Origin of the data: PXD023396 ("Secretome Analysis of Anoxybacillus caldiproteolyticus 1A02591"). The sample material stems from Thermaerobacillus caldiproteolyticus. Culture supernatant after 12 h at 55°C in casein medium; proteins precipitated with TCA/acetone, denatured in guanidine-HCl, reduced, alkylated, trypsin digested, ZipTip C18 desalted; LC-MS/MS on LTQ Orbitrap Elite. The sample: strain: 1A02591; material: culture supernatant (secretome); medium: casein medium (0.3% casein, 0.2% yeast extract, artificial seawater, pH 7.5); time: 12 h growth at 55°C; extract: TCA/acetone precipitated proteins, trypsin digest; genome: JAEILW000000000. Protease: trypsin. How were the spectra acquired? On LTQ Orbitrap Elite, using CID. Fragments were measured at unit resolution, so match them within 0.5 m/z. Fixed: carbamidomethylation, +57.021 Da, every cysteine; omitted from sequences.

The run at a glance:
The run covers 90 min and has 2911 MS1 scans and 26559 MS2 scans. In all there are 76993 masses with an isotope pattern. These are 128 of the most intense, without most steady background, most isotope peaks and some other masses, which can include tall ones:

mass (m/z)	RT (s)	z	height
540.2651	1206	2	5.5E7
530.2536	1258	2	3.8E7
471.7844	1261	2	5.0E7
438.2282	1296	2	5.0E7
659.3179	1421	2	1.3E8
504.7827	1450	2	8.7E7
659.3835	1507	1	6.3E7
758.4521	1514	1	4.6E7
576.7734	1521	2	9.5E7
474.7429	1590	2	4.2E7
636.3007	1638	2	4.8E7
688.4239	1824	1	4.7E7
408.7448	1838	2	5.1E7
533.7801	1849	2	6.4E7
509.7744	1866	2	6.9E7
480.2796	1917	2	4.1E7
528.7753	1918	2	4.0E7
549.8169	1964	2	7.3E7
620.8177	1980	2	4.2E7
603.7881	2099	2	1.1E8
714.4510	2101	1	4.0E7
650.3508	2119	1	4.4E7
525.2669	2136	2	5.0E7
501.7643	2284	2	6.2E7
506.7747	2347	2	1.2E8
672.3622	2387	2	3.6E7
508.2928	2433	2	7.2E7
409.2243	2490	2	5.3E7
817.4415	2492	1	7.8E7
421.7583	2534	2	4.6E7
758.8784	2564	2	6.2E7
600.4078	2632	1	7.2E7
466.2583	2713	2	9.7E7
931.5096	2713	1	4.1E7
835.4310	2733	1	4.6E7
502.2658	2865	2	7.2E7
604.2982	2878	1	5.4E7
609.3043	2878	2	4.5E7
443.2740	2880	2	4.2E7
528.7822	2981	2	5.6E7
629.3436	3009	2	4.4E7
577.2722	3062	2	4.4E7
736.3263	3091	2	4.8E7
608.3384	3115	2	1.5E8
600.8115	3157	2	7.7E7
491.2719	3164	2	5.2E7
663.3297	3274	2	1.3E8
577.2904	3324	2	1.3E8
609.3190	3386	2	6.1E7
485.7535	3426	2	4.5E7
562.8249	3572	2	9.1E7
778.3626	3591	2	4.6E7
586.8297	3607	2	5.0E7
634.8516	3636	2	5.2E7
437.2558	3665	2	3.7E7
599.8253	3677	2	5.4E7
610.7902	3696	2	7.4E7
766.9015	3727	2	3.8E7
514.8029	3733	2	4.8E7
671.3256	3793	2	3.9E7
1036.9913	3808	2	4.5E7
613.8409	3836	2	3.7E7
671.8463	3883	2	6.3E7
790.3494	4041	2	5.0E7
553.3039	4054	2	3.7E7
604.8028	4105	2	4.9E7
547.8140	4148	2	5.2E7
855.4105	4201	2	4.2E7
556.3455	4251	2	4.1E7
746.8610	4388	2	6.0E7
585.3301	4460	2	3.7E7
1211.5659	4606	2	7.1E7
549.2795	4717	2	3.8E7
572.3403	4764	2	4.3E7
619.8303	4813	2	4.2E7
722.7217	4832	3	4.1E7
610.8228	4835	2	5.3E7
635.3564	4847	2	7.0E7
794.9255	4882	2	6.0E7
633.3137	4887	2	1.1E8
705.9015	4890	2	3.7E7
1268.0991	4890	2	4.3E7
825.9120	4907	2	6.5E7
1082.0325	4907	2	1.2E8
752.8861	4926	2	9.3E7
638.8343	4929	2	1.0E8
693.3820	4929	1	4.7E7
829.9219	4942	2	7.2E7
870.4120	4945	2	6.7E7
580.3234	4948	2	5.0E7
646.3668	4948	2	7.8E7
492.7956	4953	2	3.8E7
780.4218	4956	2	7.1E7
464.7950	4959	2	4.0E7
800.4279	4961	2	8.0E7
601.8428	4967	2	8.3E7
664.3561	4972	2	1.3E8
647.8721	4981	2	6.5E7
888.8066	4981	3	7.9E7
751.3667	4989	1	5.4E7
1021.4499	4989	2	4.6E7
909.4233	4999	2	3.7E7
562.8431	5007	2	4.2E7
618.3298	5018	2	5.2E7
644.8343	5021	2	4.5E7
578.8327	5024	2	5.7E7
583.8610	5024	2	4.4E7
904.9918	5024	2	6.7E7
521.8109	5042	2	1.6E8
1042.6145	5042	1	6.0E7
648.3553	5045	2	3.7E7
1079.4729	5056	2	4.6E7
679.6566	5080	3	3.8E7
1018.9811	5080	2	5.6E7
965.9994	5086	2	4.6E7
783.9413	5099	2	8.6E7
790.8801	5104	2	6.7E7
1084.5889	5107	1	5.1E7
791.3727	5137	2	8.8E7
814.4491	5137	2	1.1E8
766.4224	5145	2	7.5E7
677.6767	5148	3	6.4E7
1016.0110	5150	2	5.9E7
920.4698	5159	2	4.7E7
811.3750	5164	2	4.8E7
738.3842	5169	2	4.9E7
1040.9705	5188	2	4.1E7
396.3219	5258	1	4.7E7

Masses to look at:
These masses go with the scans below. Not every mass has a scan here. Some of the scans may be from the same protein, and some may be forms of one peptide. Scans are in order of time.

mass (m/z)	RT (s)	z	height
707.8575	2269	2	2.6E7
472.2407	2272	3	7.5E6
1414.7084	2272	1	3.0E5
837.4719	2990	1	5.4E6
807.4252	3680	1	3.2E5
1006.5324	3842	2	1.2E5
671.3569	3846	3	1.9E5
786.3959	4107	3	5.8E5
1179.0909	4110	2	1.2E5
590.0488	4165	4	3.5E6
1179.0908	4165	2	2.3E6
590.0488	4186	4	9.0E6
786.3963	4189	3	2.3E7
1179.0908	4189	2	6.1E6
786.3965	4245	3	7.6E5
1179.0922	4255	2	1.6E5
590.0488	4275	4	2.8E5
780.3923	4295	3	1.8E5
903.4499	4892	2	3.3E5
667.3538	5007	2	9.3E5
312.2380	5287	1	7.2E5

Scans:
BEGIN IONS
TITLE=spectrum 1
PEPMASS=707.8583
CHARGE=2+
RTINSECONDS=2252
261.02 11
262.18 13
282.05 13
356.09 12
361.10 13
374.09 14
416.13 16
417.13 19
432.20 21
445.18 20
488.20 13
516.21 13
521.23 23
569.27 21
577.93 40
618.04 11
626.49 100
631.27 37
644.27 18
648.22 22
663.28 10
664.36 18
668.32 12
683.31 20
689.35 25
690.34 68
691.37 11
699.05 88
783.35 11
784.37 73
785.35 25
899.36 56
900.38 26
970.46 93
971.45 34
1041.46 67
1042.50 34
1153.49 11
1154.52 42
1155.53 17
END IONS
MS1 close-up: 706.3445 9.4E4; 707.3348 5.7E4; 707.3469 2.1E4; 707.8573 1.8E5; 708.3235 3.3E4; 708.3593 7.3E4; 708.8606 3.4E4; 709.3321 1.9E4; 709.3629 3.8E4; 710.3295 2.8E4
Fragment assignments:
  262.18 y2
  361.10 y3
  432.20 y4
  569.27 y5
  683.31 y6
  784.37 y7
  899.36 y8
  970.46 y9
  1041.46 y10
  521.23 y10++
  1154.52 y11
  577.93 y11++
  626.49 y12++
  261.02 b2
  374.09 b3
  445.18 b4
  516.21 b5
  631.27 b6
  1153.49 b11
  356.09 b3-H2O
  417.13 a4
  488.20 a5
  699.05 p-H2O++
  785.35 y7 iso1
  900.38 y8 iso1
  971.45 y9 iso1
  1042.50 y10 iso1
  1155.53 y11 iso1
Candidates, best first:
* YPLAADTNHAVSR | 99%

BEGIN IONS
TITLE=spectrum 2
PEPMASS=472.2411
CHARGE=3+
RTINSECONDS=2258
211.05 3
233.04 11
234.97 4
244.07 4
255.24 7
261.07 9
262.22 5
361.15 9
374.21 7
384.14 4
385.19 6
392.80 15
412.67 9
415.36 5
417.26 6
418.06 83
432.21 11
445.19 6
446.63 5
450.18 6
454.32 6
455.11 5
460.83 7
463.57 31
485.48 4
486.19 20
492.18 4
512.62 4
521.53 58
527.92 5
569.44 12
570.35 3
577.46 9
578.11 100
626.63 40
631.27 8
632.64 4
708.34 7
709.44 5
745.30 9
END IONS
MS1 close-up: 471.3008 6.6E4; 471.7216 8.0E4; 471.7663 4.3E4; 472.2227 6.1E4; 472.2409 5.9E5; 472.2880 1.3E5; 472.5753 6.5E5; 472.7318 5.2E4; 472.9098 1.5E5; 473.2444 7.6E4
The same neutral mass as scan 1, at another charge and at about the same time. The peaks in common include that scan's b3, b4, b6, y3, y4, y10++, y11++ and y12++.
Fragment assignments:
  361.15 y3
  432.21 y4
  392.80 y7++
  450.18 y8++
  486.19 y9++
  521.53 y10++
  578.11 y11++
  626.63 y12++
  418.06 y12+++
  261.07 b2
  374.21 b3
  445.19 b4
  631.27 b6
  492.18 b9++
  527.92 b10++
  577.46 b11++
  233.04 a2
  417.26 a4
Candidates, best first:
* YPLAADTNHAVSR | 99%

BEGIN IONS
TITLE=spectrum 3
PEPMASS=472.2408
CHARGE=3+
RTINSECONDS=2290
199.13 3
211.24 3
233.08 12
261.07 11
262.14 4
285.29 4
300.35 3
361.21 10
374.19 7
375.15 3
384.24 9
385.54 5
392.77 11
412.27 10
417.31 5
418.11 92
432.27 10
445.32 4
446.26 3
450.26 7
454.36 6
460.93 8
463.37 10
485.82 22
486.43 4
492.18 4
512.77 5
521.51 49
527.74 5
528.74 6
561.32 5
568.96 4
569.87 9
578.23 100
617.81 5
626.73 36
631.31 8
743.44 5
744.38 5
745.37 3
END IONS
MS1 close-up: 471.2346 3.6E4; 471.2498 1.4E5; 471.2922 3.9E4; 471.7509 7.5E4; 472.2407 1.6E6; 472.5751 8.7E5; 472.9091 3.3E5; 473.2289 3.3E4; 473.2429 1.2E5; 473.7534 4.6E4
Same precursor as scan 2. Recurring here: scan 2's y4, y7++, y8++, y9++, y10++, y11++, y12++ and y12+++.
Fragment assignments:
  361.21 y3
  432.27 y4
  392.77 y7++
  450.26 y8++
  485.82 y9++
  521.51 y10++
  578.23 y11++
  626.73 y12++
  418.11 y12+++
  261.07 b2
  374.19 b3
  445.32 b4
  631.31 b6
  492.18 b9++
  527.74 b10++
  233.08 a2
Candidates, best first:
* YPLAADTNHAVSR | 99%

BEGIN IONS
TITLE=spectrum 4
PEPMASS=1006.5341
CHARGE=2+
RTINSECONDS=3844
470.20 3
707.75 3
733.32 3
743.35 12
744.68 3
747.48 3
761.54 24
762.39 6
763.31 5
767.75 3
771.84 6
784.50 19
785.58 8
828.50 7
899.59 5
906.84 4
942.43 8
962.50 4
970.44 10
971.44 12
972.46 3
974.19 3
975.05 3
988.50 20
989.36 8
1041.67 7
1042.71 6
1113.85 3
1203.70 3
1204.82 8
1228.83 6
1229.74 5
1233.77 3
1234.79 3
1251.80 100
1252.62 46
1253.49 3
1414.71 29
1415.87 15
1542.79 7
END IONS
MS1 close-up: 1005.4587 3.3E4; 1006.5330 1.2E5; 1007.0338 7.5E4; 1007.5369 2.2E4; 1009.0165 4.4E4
Compared with scan 1, this peptide measures about 597.35 Da heavier. Shared peaks include scan 1's y7, y8, y9 and y10. Moved by the same mass: that scan's b3 to 971.44 (b9 here), b5 to 1113.85 (b11 here), b6 to 1228.83 (b12 here).
Fragment assignments:
  784.50 y7
  899.59 y8
  970.44 y9
  1041.67 y10
  1251.80 y12
  1414.71 y13
  1542.79 y14
  828.50 y15++
  470.20 b5
  761.54 b7
  971.44 b9
  1113.85 b11
  1228.83 b12
  1233.77 y12-H2O
  743.35 b7-H2O
  744.68 b7-NH3
  762.39 b7 iso1
  785.58 y7 iso1
  972.46 b9 iso1
  1229.74 b12 iso1
  1252.62 y12 iso1
  1415.87 y13 iso1
Candidates, best first:
* GLGEIKYPLAADTNHAVSR | 90%

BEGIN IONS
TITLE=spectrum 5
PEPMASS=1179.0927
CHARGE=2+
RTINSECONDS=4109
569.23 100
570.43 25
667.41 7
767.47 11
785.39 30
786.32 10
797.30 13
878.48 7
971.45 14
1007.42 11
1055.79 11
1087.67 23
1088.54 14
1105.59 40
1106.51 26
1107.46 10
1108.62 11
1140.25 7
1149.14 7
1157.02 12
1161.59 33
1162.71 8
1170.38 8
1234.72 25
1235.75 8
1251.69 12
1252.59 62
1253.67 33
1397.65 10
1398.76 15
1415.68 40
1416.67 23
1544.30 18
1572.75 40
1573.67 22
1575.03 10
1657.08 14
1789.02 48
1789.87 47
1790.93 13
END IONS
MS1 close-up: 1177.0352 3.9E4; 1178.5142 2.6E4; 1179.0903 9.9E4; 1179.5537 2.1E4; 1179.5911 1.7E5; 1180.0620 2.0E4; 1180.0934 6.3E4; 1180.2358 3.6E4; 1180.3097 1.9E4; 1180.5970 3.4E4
Fragment assignments:
  569.23 y5
  785.39 y7
  971.45 y9
  1252.59 y12
  1415.68 y13
  1105.59 b10
  1572.75 b15
  1789.02 b17
  667.41 y6-NH3
  767.47 y7-H2O
  1397.65 y13-H2O
  797.30 b8-NH3
  1087.67 b10-H2O
  1170.38 p-H2O++
  786.32 y7 iso1
  1106.51 b10 iso1
  1253.67 y12 iso1
  1416.67 y13 iso1
  1573.67 b15 iso1
  1789.87 b17 iso1
Candidates, best first:
* TENGLGEIKYPLAADTN[Deamidated]HAVSR | 90%

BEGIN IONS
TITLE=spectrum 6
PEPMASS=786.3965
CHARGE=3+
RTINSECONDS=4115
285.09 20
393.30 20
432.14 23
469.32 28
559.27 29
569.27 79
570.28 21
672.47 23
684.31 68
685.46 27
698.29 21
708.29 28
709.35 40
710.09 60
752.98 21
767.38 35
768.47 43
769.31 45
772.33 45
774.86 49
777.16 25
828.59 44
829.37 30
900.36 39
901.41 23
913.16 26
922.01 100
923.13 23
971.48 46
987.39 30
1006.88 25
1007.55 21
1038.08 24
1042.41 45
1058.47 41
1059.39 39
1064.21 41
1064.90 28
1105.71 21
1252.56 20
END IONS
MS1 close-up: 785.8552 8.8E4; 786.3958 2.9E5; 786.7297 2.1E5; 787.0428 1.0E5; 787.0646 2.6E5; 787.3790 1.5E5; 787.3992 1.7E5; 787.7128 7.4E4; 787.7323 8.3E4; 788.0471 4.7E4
Same neutral mass as scan 5, in a different charge state and at about the same time. Shared peaks include scan 5's y5, y9 and y12.
Fragment assignments:
  432.14 y4
  569.27 y5
  285.09 y5++
  684.31 y6
  393.30 y7++
  900.36 y8
  971.48 y9
  1042.41 y10
  1252.56 y12
  708.29 y13++
  772.33 y14++
  922.01 y17++
  1006.88 y19++
  1064.21 y20++
  710.09 y20+++
  752.98 y21+++
  767.38 y7-H2O
  913.16 y17-H2O++
  828.59 b16-H2O++ or y15++
  570.28 y5 iso1
  685.46 y6 iso1
  901.41 y8 iso1
Candidates, best first:
* TENGLGEIKYPLAADTN[Deamidated]HAVSR | 98%

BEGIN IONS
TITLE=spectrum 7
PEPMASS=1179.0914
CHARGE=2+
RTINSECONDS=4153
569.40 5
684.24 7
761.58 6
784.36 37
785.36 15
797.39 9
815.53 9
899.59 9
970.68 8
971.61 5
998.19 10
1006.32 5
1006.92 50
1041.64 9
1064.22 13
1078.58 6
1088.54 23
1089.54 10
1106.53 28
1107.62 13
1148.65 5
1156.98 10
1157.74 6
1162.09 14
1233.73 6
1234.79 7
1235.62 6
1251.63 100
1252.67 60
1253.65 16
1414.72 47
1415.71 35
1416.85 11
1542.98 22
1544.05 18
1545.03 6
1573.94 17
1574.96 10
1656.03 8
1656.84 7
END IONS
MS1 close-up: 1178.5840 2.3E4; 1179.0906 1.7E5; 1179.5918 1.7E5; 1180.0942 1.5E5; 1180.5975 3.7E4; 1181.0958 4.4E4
Same neutral mass as scan 6, at another charge. A modification may sit on another residue here, which would move the fragments between the two sites. The peaks in common include scan 6's y5, y19++ and y20++.
Fragment assignments:
  569.40 y5
  784.36 y7
  899.59 y8
  970.68 y9
  1041.64 y10
  1251.63 y12
  1414.72 y13
  1542.98 y14
  1656.03 y15
  1006.92 y19++
  1064.22 y20++
  815.53 b8
  1106.53 b10
  1573.94 b15
  1233.73 y12-H2O
  1234.79 y12-NH3
  684.24 b7-H2O
  797.39 b8-H2O
  1088.54 b10-H2O
  1078.58 a10
  785.36 y7 iso1
  971.61 y9 iso1
  1107.62 b10 iso1
  1235.62 y12-NH3 iso1
  1252.67 y12 iso1
  1415.71 y13 iso1
  1544.05 y14 iso1
  1574.96 b15 iso1
Candidates, best first:
* TEN[Deamidated]GLGEIKYPLAADTNHAVSR | 85%
* something unlisted | 15%

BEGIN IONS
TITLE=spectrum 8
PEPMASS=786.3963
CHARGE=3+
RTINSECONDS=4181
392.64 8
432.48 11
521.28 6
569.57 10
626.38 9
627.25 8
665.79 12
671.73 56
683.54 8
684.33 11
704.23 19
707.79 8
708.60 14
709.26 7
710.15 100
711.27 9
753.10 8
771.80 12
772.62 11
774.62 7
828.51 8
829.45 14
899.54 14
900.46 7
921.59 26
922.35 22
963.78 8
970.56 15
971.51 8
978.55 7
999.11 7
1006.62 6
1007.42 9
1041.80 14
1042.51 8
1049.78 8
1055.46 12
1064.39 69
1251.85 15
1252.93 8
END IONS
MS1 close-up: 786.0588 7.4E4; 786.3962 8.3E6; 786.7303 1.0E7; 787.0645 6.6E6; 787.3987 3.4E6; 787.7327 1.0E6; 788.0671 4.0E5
The same precursor as scan 6. A modification may sit on another residue here, which would move the fragments between the two sites. Recurring here: that scan's y4, y5, y17++, y19++, y20++, y20+++ and y21+++.
Fragment assignments:
  432.48 y4
  569.57 y5
  683.54 y6
  899.54 y8
  970.56 y9
  1041.80 y10
  1251.85 y12
  626.38 y12++
  828.51 y15++
  921.59 y17++
  1006.62 y19++
  671.73 y19+++
  1064.39 y20++
  710.15 y20+++
  753.10 y21+++
  963.78 b18++
  999.11 b19++
  1055.46 y20-H2O++
  684.33 b7-H2O
  900.46 y8 iso1
  971.51 y9 iso1
  1252.93 y12 iso1
Candidates, best first:
* TEN[Deamidated]GLGEIKYPLAADTNHAVSR | 90%

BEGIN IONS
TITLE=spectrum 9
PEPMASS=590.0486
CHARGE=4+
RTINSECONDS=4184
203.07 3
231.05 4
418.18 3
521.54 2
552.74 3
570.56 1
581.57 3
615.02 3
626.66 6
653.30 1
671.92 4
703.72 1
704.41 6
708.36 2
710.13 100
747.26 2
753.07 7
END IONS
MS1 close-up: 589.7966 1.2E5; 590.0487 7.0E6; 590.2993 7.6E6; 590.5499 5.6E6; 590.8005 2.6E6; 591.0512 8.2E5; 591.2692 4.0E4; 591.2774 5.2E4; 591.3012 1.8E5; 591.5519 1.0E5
Fragment assignments:
  708.36 y13++
  671.92 y19+++
  710.13 y20+++
  231.05 b2
  203.07 a2
Candidates, best first:
* TENGLGEIKYPLAADTN[Deamidated]HAVSR | 20%
* TEN[Deamidated]GLGEIKYPLAADTNHAVSR | 20%
* something unlisted | 60%

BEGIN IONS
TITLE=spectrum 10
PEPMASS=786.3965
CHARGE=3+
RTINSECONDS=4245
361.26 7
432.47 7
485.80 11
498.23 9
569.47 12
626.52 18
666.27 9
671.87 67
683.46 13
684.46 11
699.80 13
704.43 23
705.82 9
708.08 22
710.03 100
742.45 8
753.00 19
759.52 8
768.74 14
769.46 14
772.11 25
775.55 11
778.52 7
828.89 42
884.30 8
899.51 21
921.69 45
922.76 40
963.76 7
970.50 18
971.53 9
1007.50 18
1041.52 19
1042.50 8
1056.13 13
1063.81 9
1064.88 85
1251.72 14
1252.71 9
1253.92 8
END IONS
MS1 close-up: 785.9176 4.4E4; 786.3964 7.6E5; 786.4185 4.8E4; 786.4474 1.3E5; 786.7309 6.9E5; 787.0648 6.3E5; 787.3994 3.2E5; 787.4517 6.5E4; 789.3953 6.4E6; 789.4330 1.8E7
Same precursor as scan 6, but 2 min later. A modification may sit on another residue here, which would move the fragments between the two sites. The peaks in common include that scan's y4, y5, y13++, y14++, y17++, y20+++ and y21+++.
Fragment assignments:
  361.26 y3
  432.47 y4
  569.47 y5
  683.46 y6
  899.51 y8
  970.50 y9
  485.80 y9++
  1041.52 y10
  1251.72 y12
  626.52 y12++
  708.08 y13++
  772.11 y14++
  921.69 y17++
  710.03 y20+++
  753.00 y21+++
  963.76 b18++
  498.23 b5-H2O
  778.52 b15-H2O++
  828.89 y15++ or b16-H2O++
  971.53 y9 iso1
  1042.50 y10 iso1
  1252.71 y12 iso1
Candidates, best first:
* TEN[Deamidated]GLGEIKYPLAADTNHAVSR | 75%
* something unlisted | 25%

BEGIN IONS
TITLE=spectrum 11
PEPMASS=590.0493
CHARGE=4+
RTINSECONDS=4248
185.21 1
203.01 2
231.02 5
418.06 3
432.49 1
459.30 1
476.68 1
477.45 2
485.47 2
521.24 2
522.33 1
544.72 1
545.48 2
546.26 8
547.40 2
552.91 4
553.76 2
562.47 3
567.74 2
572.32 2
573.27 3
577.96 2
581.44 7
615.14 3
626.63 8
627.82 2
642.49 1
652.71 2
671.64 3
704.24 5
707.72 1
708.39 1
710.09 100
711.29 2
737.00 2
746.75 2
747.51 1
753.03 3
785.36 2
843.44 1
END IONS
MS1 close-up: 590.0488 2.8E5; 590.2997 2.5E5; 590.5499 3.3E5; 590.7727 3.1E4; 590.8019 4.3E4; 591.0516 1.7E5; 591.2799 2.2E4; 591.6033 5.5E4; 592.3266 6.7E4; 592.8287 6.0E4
Same neutral mass as scan 8, in a different charge state. Recurring here: scan 8's y12++, y19+++, y20+++ and y21+++.
Fragment assignments:
  626.63 y12++
  418.06 y12+++
  552.91 y15+++
  671.64 y19+++
  710.09 y20+++
  753.03 y21+++
  231.02 b2
  573.27 b6
Candidates, best first:
* TEN[Deamidated]GLGEIKYPLAADTNHAVSR | 80%
* something unlisted | 20%

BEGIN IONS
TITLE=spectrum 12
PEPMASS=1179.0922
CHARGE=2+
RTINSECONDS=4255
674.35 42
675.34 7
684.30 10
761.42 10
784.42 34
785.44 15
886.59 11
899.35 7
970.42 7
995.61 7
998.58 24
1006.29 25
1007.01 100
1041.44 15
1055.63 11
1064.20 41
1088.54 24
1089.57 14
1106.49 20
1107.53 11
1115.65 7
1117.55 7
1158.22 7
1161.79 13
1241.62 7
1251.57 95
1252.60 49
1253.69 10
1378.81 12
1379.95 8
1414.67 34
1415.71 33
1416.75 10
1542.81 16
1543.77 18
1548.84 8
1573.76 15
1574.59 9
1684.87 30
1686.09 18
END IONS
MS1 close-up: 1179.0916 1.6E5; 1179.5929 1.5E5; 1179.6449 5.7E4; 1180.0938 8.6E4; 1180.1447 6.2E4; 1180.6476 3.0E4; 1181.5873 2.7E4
The same precursor as scan 7, but 2 min later. Recurring here: that scan's y8, y9, y10, y12, y13, y14, y19++ and y20++.
Fragment assignments:
  784.42 y7
  899.35 y8
  970.42 y9
  1041.44 y10
  1251.57 y12
  1414.67 y13
  1542.81 y14
  1007.01 y19++
  1064.20 y20++
  1106.49 b10
  1573.76 b15
  684.30 b7-H2O
  1088.54 b10-H2O
  674.35 a7
  785.44 y7 iso1
  1107.53 b10 iso1
  1252.60 y12 iso1
  1415.71 y13 iso1
  1543.77 y14 iso1
  1574.59 b15 iso1
Candidates, best first:
* TEN[Deamidated]GLGEIKYPLAADTNHAVSR | 80%
* something unlisted | 20%

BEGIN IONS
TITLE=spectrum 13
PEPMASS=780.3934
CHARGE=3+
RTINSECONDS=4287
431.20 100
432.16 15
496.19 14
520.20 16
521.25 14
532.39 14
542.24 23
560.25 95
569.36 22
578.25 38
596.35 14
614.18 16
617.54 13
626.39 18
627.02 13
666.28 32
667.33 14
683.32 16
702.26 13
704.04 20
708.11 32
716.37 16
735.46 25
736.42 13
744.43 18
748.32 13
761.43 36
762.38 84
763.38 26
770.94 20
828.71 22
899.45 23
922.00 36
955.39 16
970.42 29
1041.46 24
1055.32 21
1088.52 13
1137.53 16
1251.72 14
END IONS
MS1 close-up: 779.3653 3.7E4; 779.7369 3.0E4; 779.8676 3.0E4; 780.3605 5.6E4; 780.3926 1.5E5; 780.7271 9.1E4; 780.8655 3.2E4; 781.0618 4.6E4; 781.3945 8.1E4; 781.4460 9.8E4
Fragment assignments:
  569.36 y5
  683.32 y6
  899.45 y8
  970.42 y9
  1041.46 y10
  578.25 y11++
  1251.72 y12
  626.39 y12++
  708.11 y13++
  1055.32 y20++
  1088.52 b10
  1137.53 y11-NH3
  666.28 b7-H2O or y6-NH3
  828.71 y15++ or b16++
Candidates, best first:
* TEN[Ammonia-loss]GLGEIKYPLAADTNHAVSR | 35%
* something unlisted | 65%

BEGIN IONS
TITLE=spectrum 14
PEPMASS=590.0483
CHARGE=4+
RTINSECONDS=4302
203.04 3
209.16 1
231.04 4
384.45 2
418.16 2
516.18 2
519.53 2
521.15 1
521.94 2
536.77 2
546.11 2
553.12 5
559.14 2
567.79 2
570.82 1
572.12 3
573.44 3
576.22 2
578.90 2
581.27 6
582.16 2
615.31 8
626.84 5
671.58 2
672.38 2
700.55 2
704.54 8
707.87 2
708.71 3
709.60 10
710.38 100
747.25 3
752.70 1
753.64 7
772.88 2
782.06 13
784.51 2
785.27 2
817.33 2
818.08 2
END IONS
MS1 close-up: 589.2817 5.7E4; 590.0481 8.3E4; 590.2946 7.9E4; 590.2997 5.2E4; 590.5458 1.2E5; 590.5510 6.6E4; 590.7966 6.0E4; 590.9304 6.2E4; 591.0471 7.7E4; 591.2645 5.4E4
Fragment assignments:
  784.51 y7
  231.04 b2
  573.44 b6
Candidates, best first:
* TEN[Deamidated]GLGEIKYPLAADTNHAVSR | 50%
* TENGLGEIKYPLAADTN[Deamidated]HAVSR | 10%
* something unlisted | 40%

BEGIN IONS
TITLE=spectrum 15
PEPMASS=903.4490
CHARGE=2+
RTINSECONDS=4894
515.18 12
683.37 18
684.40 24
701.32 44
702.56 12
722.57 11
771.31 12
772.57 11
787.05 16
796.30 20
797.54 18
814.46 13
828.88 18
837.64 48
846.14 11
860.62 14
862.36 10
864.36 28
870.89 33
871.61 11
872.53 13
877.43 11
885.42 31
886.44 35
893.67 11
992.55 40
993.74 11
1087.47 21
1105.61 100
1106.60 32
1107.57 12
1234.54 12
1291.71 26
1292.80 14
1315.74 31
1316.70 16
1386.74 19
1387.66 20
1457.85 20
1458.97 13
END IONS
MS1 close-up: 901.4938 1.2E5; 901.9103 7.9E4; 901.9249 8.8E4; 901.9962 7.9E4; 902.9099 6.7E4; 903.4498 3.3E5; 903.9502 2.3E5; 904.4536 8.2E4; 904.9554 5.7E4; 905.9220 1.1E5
Fragment assignments:
  864.36 y8
  992.55 y9
  1105.61 y10
  1234.54 y11
  1291.71 y12
  515.18 b5
  814.46 b8
  1315.74 b12
  1386.74 b13
  1457.85 b14
  787.05 b15++
  837.64 b16++
  722.57 y14-H2O++
  683.37 b7-H2O or y7-H2O
  684.40 b7-NH3 or y7-NH3
  701.32 b7 or y7
  993.74 y9 iso1
  1106.60 y10 iso1
  1292.80 y12 iso1
  1316.70 b12 iso1
  1458.97 b14 iso1
Candidates, best first:
* TENGLGEIKYPLAADTN | 99%

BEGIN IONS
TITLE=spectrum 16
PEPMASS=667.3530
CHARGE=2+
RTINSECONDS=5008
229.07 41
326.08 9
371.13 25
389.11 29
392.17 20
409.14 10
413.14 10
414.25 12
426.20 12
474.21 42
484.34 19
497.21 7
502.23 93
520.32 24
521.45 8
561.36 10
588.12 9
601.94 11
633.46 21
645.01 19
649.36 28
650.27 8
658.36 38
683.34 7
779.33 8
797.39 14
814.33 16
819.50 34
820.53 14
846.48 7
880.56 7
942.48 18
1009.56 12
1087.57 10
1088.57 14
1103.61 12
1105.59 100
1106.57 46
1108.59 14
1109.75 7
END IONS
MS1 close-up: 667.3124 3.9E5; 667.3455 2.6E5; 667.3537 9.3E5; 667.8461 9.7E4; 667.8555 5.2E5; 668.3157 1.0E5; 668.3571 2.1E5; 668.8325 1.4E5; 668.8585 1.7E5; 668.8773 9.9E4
Compared with scan 15, the neutral mass is about 472.19 Da lighter. The peaks in common include scan 15's b8. Shifted by that mass, divided by the ion's charge: that scan's b16++ to 601.94 (b11++ here), y8 to 392.17 (y3 here), y9 to 520.32 (y4 here), y10 to 633.46 (y5 here), y12 to 819.50 (y7 here).
Fragment assignments:
  229.07 y2
  392.17 y3
  520.32 y4
  633.46 y5
  819.50 y7
  1103.61 y10
  814.33 b8
  942.48 b9
  1105.59 b10
  601.94 b11++
  502.23 y4-H2O
  497.21 b5-H2O
  683.34 b7-H2O
  797.39 b8-NH3
  1087.57 b10-H2O
  1088.57 b10-NH3
  658.36 p-H2O++
  521.45 y4 iso1
  820.53 y7 iso1
  1106.57 b10 iso1
Candidates, best first:
* TENGLGEIKYPL | 99%

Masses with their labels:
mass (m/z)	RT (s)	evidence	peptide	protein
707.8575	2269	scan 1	YPLAADTNHAVSR	Alkyl hydroperoxide reductase subunit AhpC (A0A7W0BX40)
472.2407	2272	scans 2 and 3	YPLAADTNHAVSR	Alkyl hydroperoxide reductase subunit AhpC (A0A7W0BX40)
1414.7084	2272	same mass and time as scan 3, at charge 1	YPLAADTNHAVSR	Alkyl hydroperoxide reductase subunit AhpC (A0A7W0BX40)
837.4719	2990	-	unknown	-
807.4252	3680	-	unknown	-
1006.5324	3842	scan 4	GLGEIKYPLAADTNHAVSR	Alkyl hydroperoxide reductase subunit AhpC (A0A7W0BX40)
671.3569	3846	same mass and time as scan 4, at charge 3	GLGEIKYPLAADTNHAVSR	Alkyl hydroperoxide reductase subunit AhpC (A0A7W0BX40)
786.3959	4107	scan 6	TENGLGEIKYPLAADTN[Deamidated]HAVSR	Alkyl hydroperoxide reductase subunit AhpC (A0A7W0BX40)
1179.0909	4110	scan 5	TENGLGEIKYPLAADTN[Deamidated]HAVSR	Alkyl hydroperoxide reductase subunit AhpC (A0A7W0BX40)
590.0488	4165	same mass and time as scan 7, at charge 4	TEN[Deamidated]GLGEIKYPLAADTNHAVSR	Alkyl hydroperoxide reductase subunit AhpC (A0A7W0BX40)
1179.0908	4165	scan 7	TEN[Deamidated]GLGEIKYPLAADTNHAVSR	Alkyl hydroperoxide reductase subunit AhpC (A0A7W0BX40)
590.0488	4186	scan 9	TENGLGEIKYPLAADTN[Deamidated]HAVSR (only a guess)	Alkyl hydroperoxide reductase subunit AhpC (A0A7W0BX40), if the peptide is right
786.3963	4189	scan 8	TEN[Deamidated]GLGEIKYPLAADTNHAVSR	Alkyl hydroperoxide reductase subunit AhpC (A0A7W0BX40)
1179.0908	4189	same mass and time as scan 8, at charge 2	TEN[Deamidated]GLGEIKYPLAADTNHAVSR	Alkyl hydroperoxide reductase subunit AhpC (A0A7W0BX40)
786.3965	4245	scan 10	TEN[Deamidated]GLGEIKYPLAADTNHAVSR (uncertain)	Alkyl hydroperoxide reductase subunit AhpC (A0A7W0BX40), if the peptide is right
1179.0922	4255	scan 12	TEN[Deamidated]GLGEIKYPLAADTNHAVSR (uncertain)	Alkyl hydroperoxide reductase subunit AhpC (A0A7W0BX40), if the peptide is right
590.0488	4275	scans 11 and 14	TEN[Deamidated]GLGEIKYPLAADTNHAVSR (uncertain)	Alkyl hydroperoxide reductase subunit AhpC (A0A7W0BX40), if the peptide is right
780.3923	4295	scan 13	TEN[Ammonia-loss]GLGEIKYPLAADTNHAVSR (only a guess)	Alkyl hydroperoxide reductase subunit AhpC (A0A7W0BX40), if the peptide is right
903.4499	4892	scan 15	TENGLGEIKYPLAADTN	Alkyl hydroperoxide reductase subunit AhpC (A0A7W0BX40)
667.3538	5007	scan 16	TENGLGEIKYPL	Alkyl hydroperoxide reductase subunit AhpC (A0A7W0BX40)
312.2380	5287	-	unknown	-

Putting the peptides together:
- Scans 1, 2, 3, 4, 5, 6, 7, 8, 15 and 16: 5 peptides of Alkyl hydroperoxide reductase subunit AhpC (HNR31_000931, A0A7W0BX40, Thermaerobacillus caldiproteolyticus). These scans cover residues 93-114 of its 182 residues. Scans 9, 10, 11, 12, 13 and 14 may belong here too.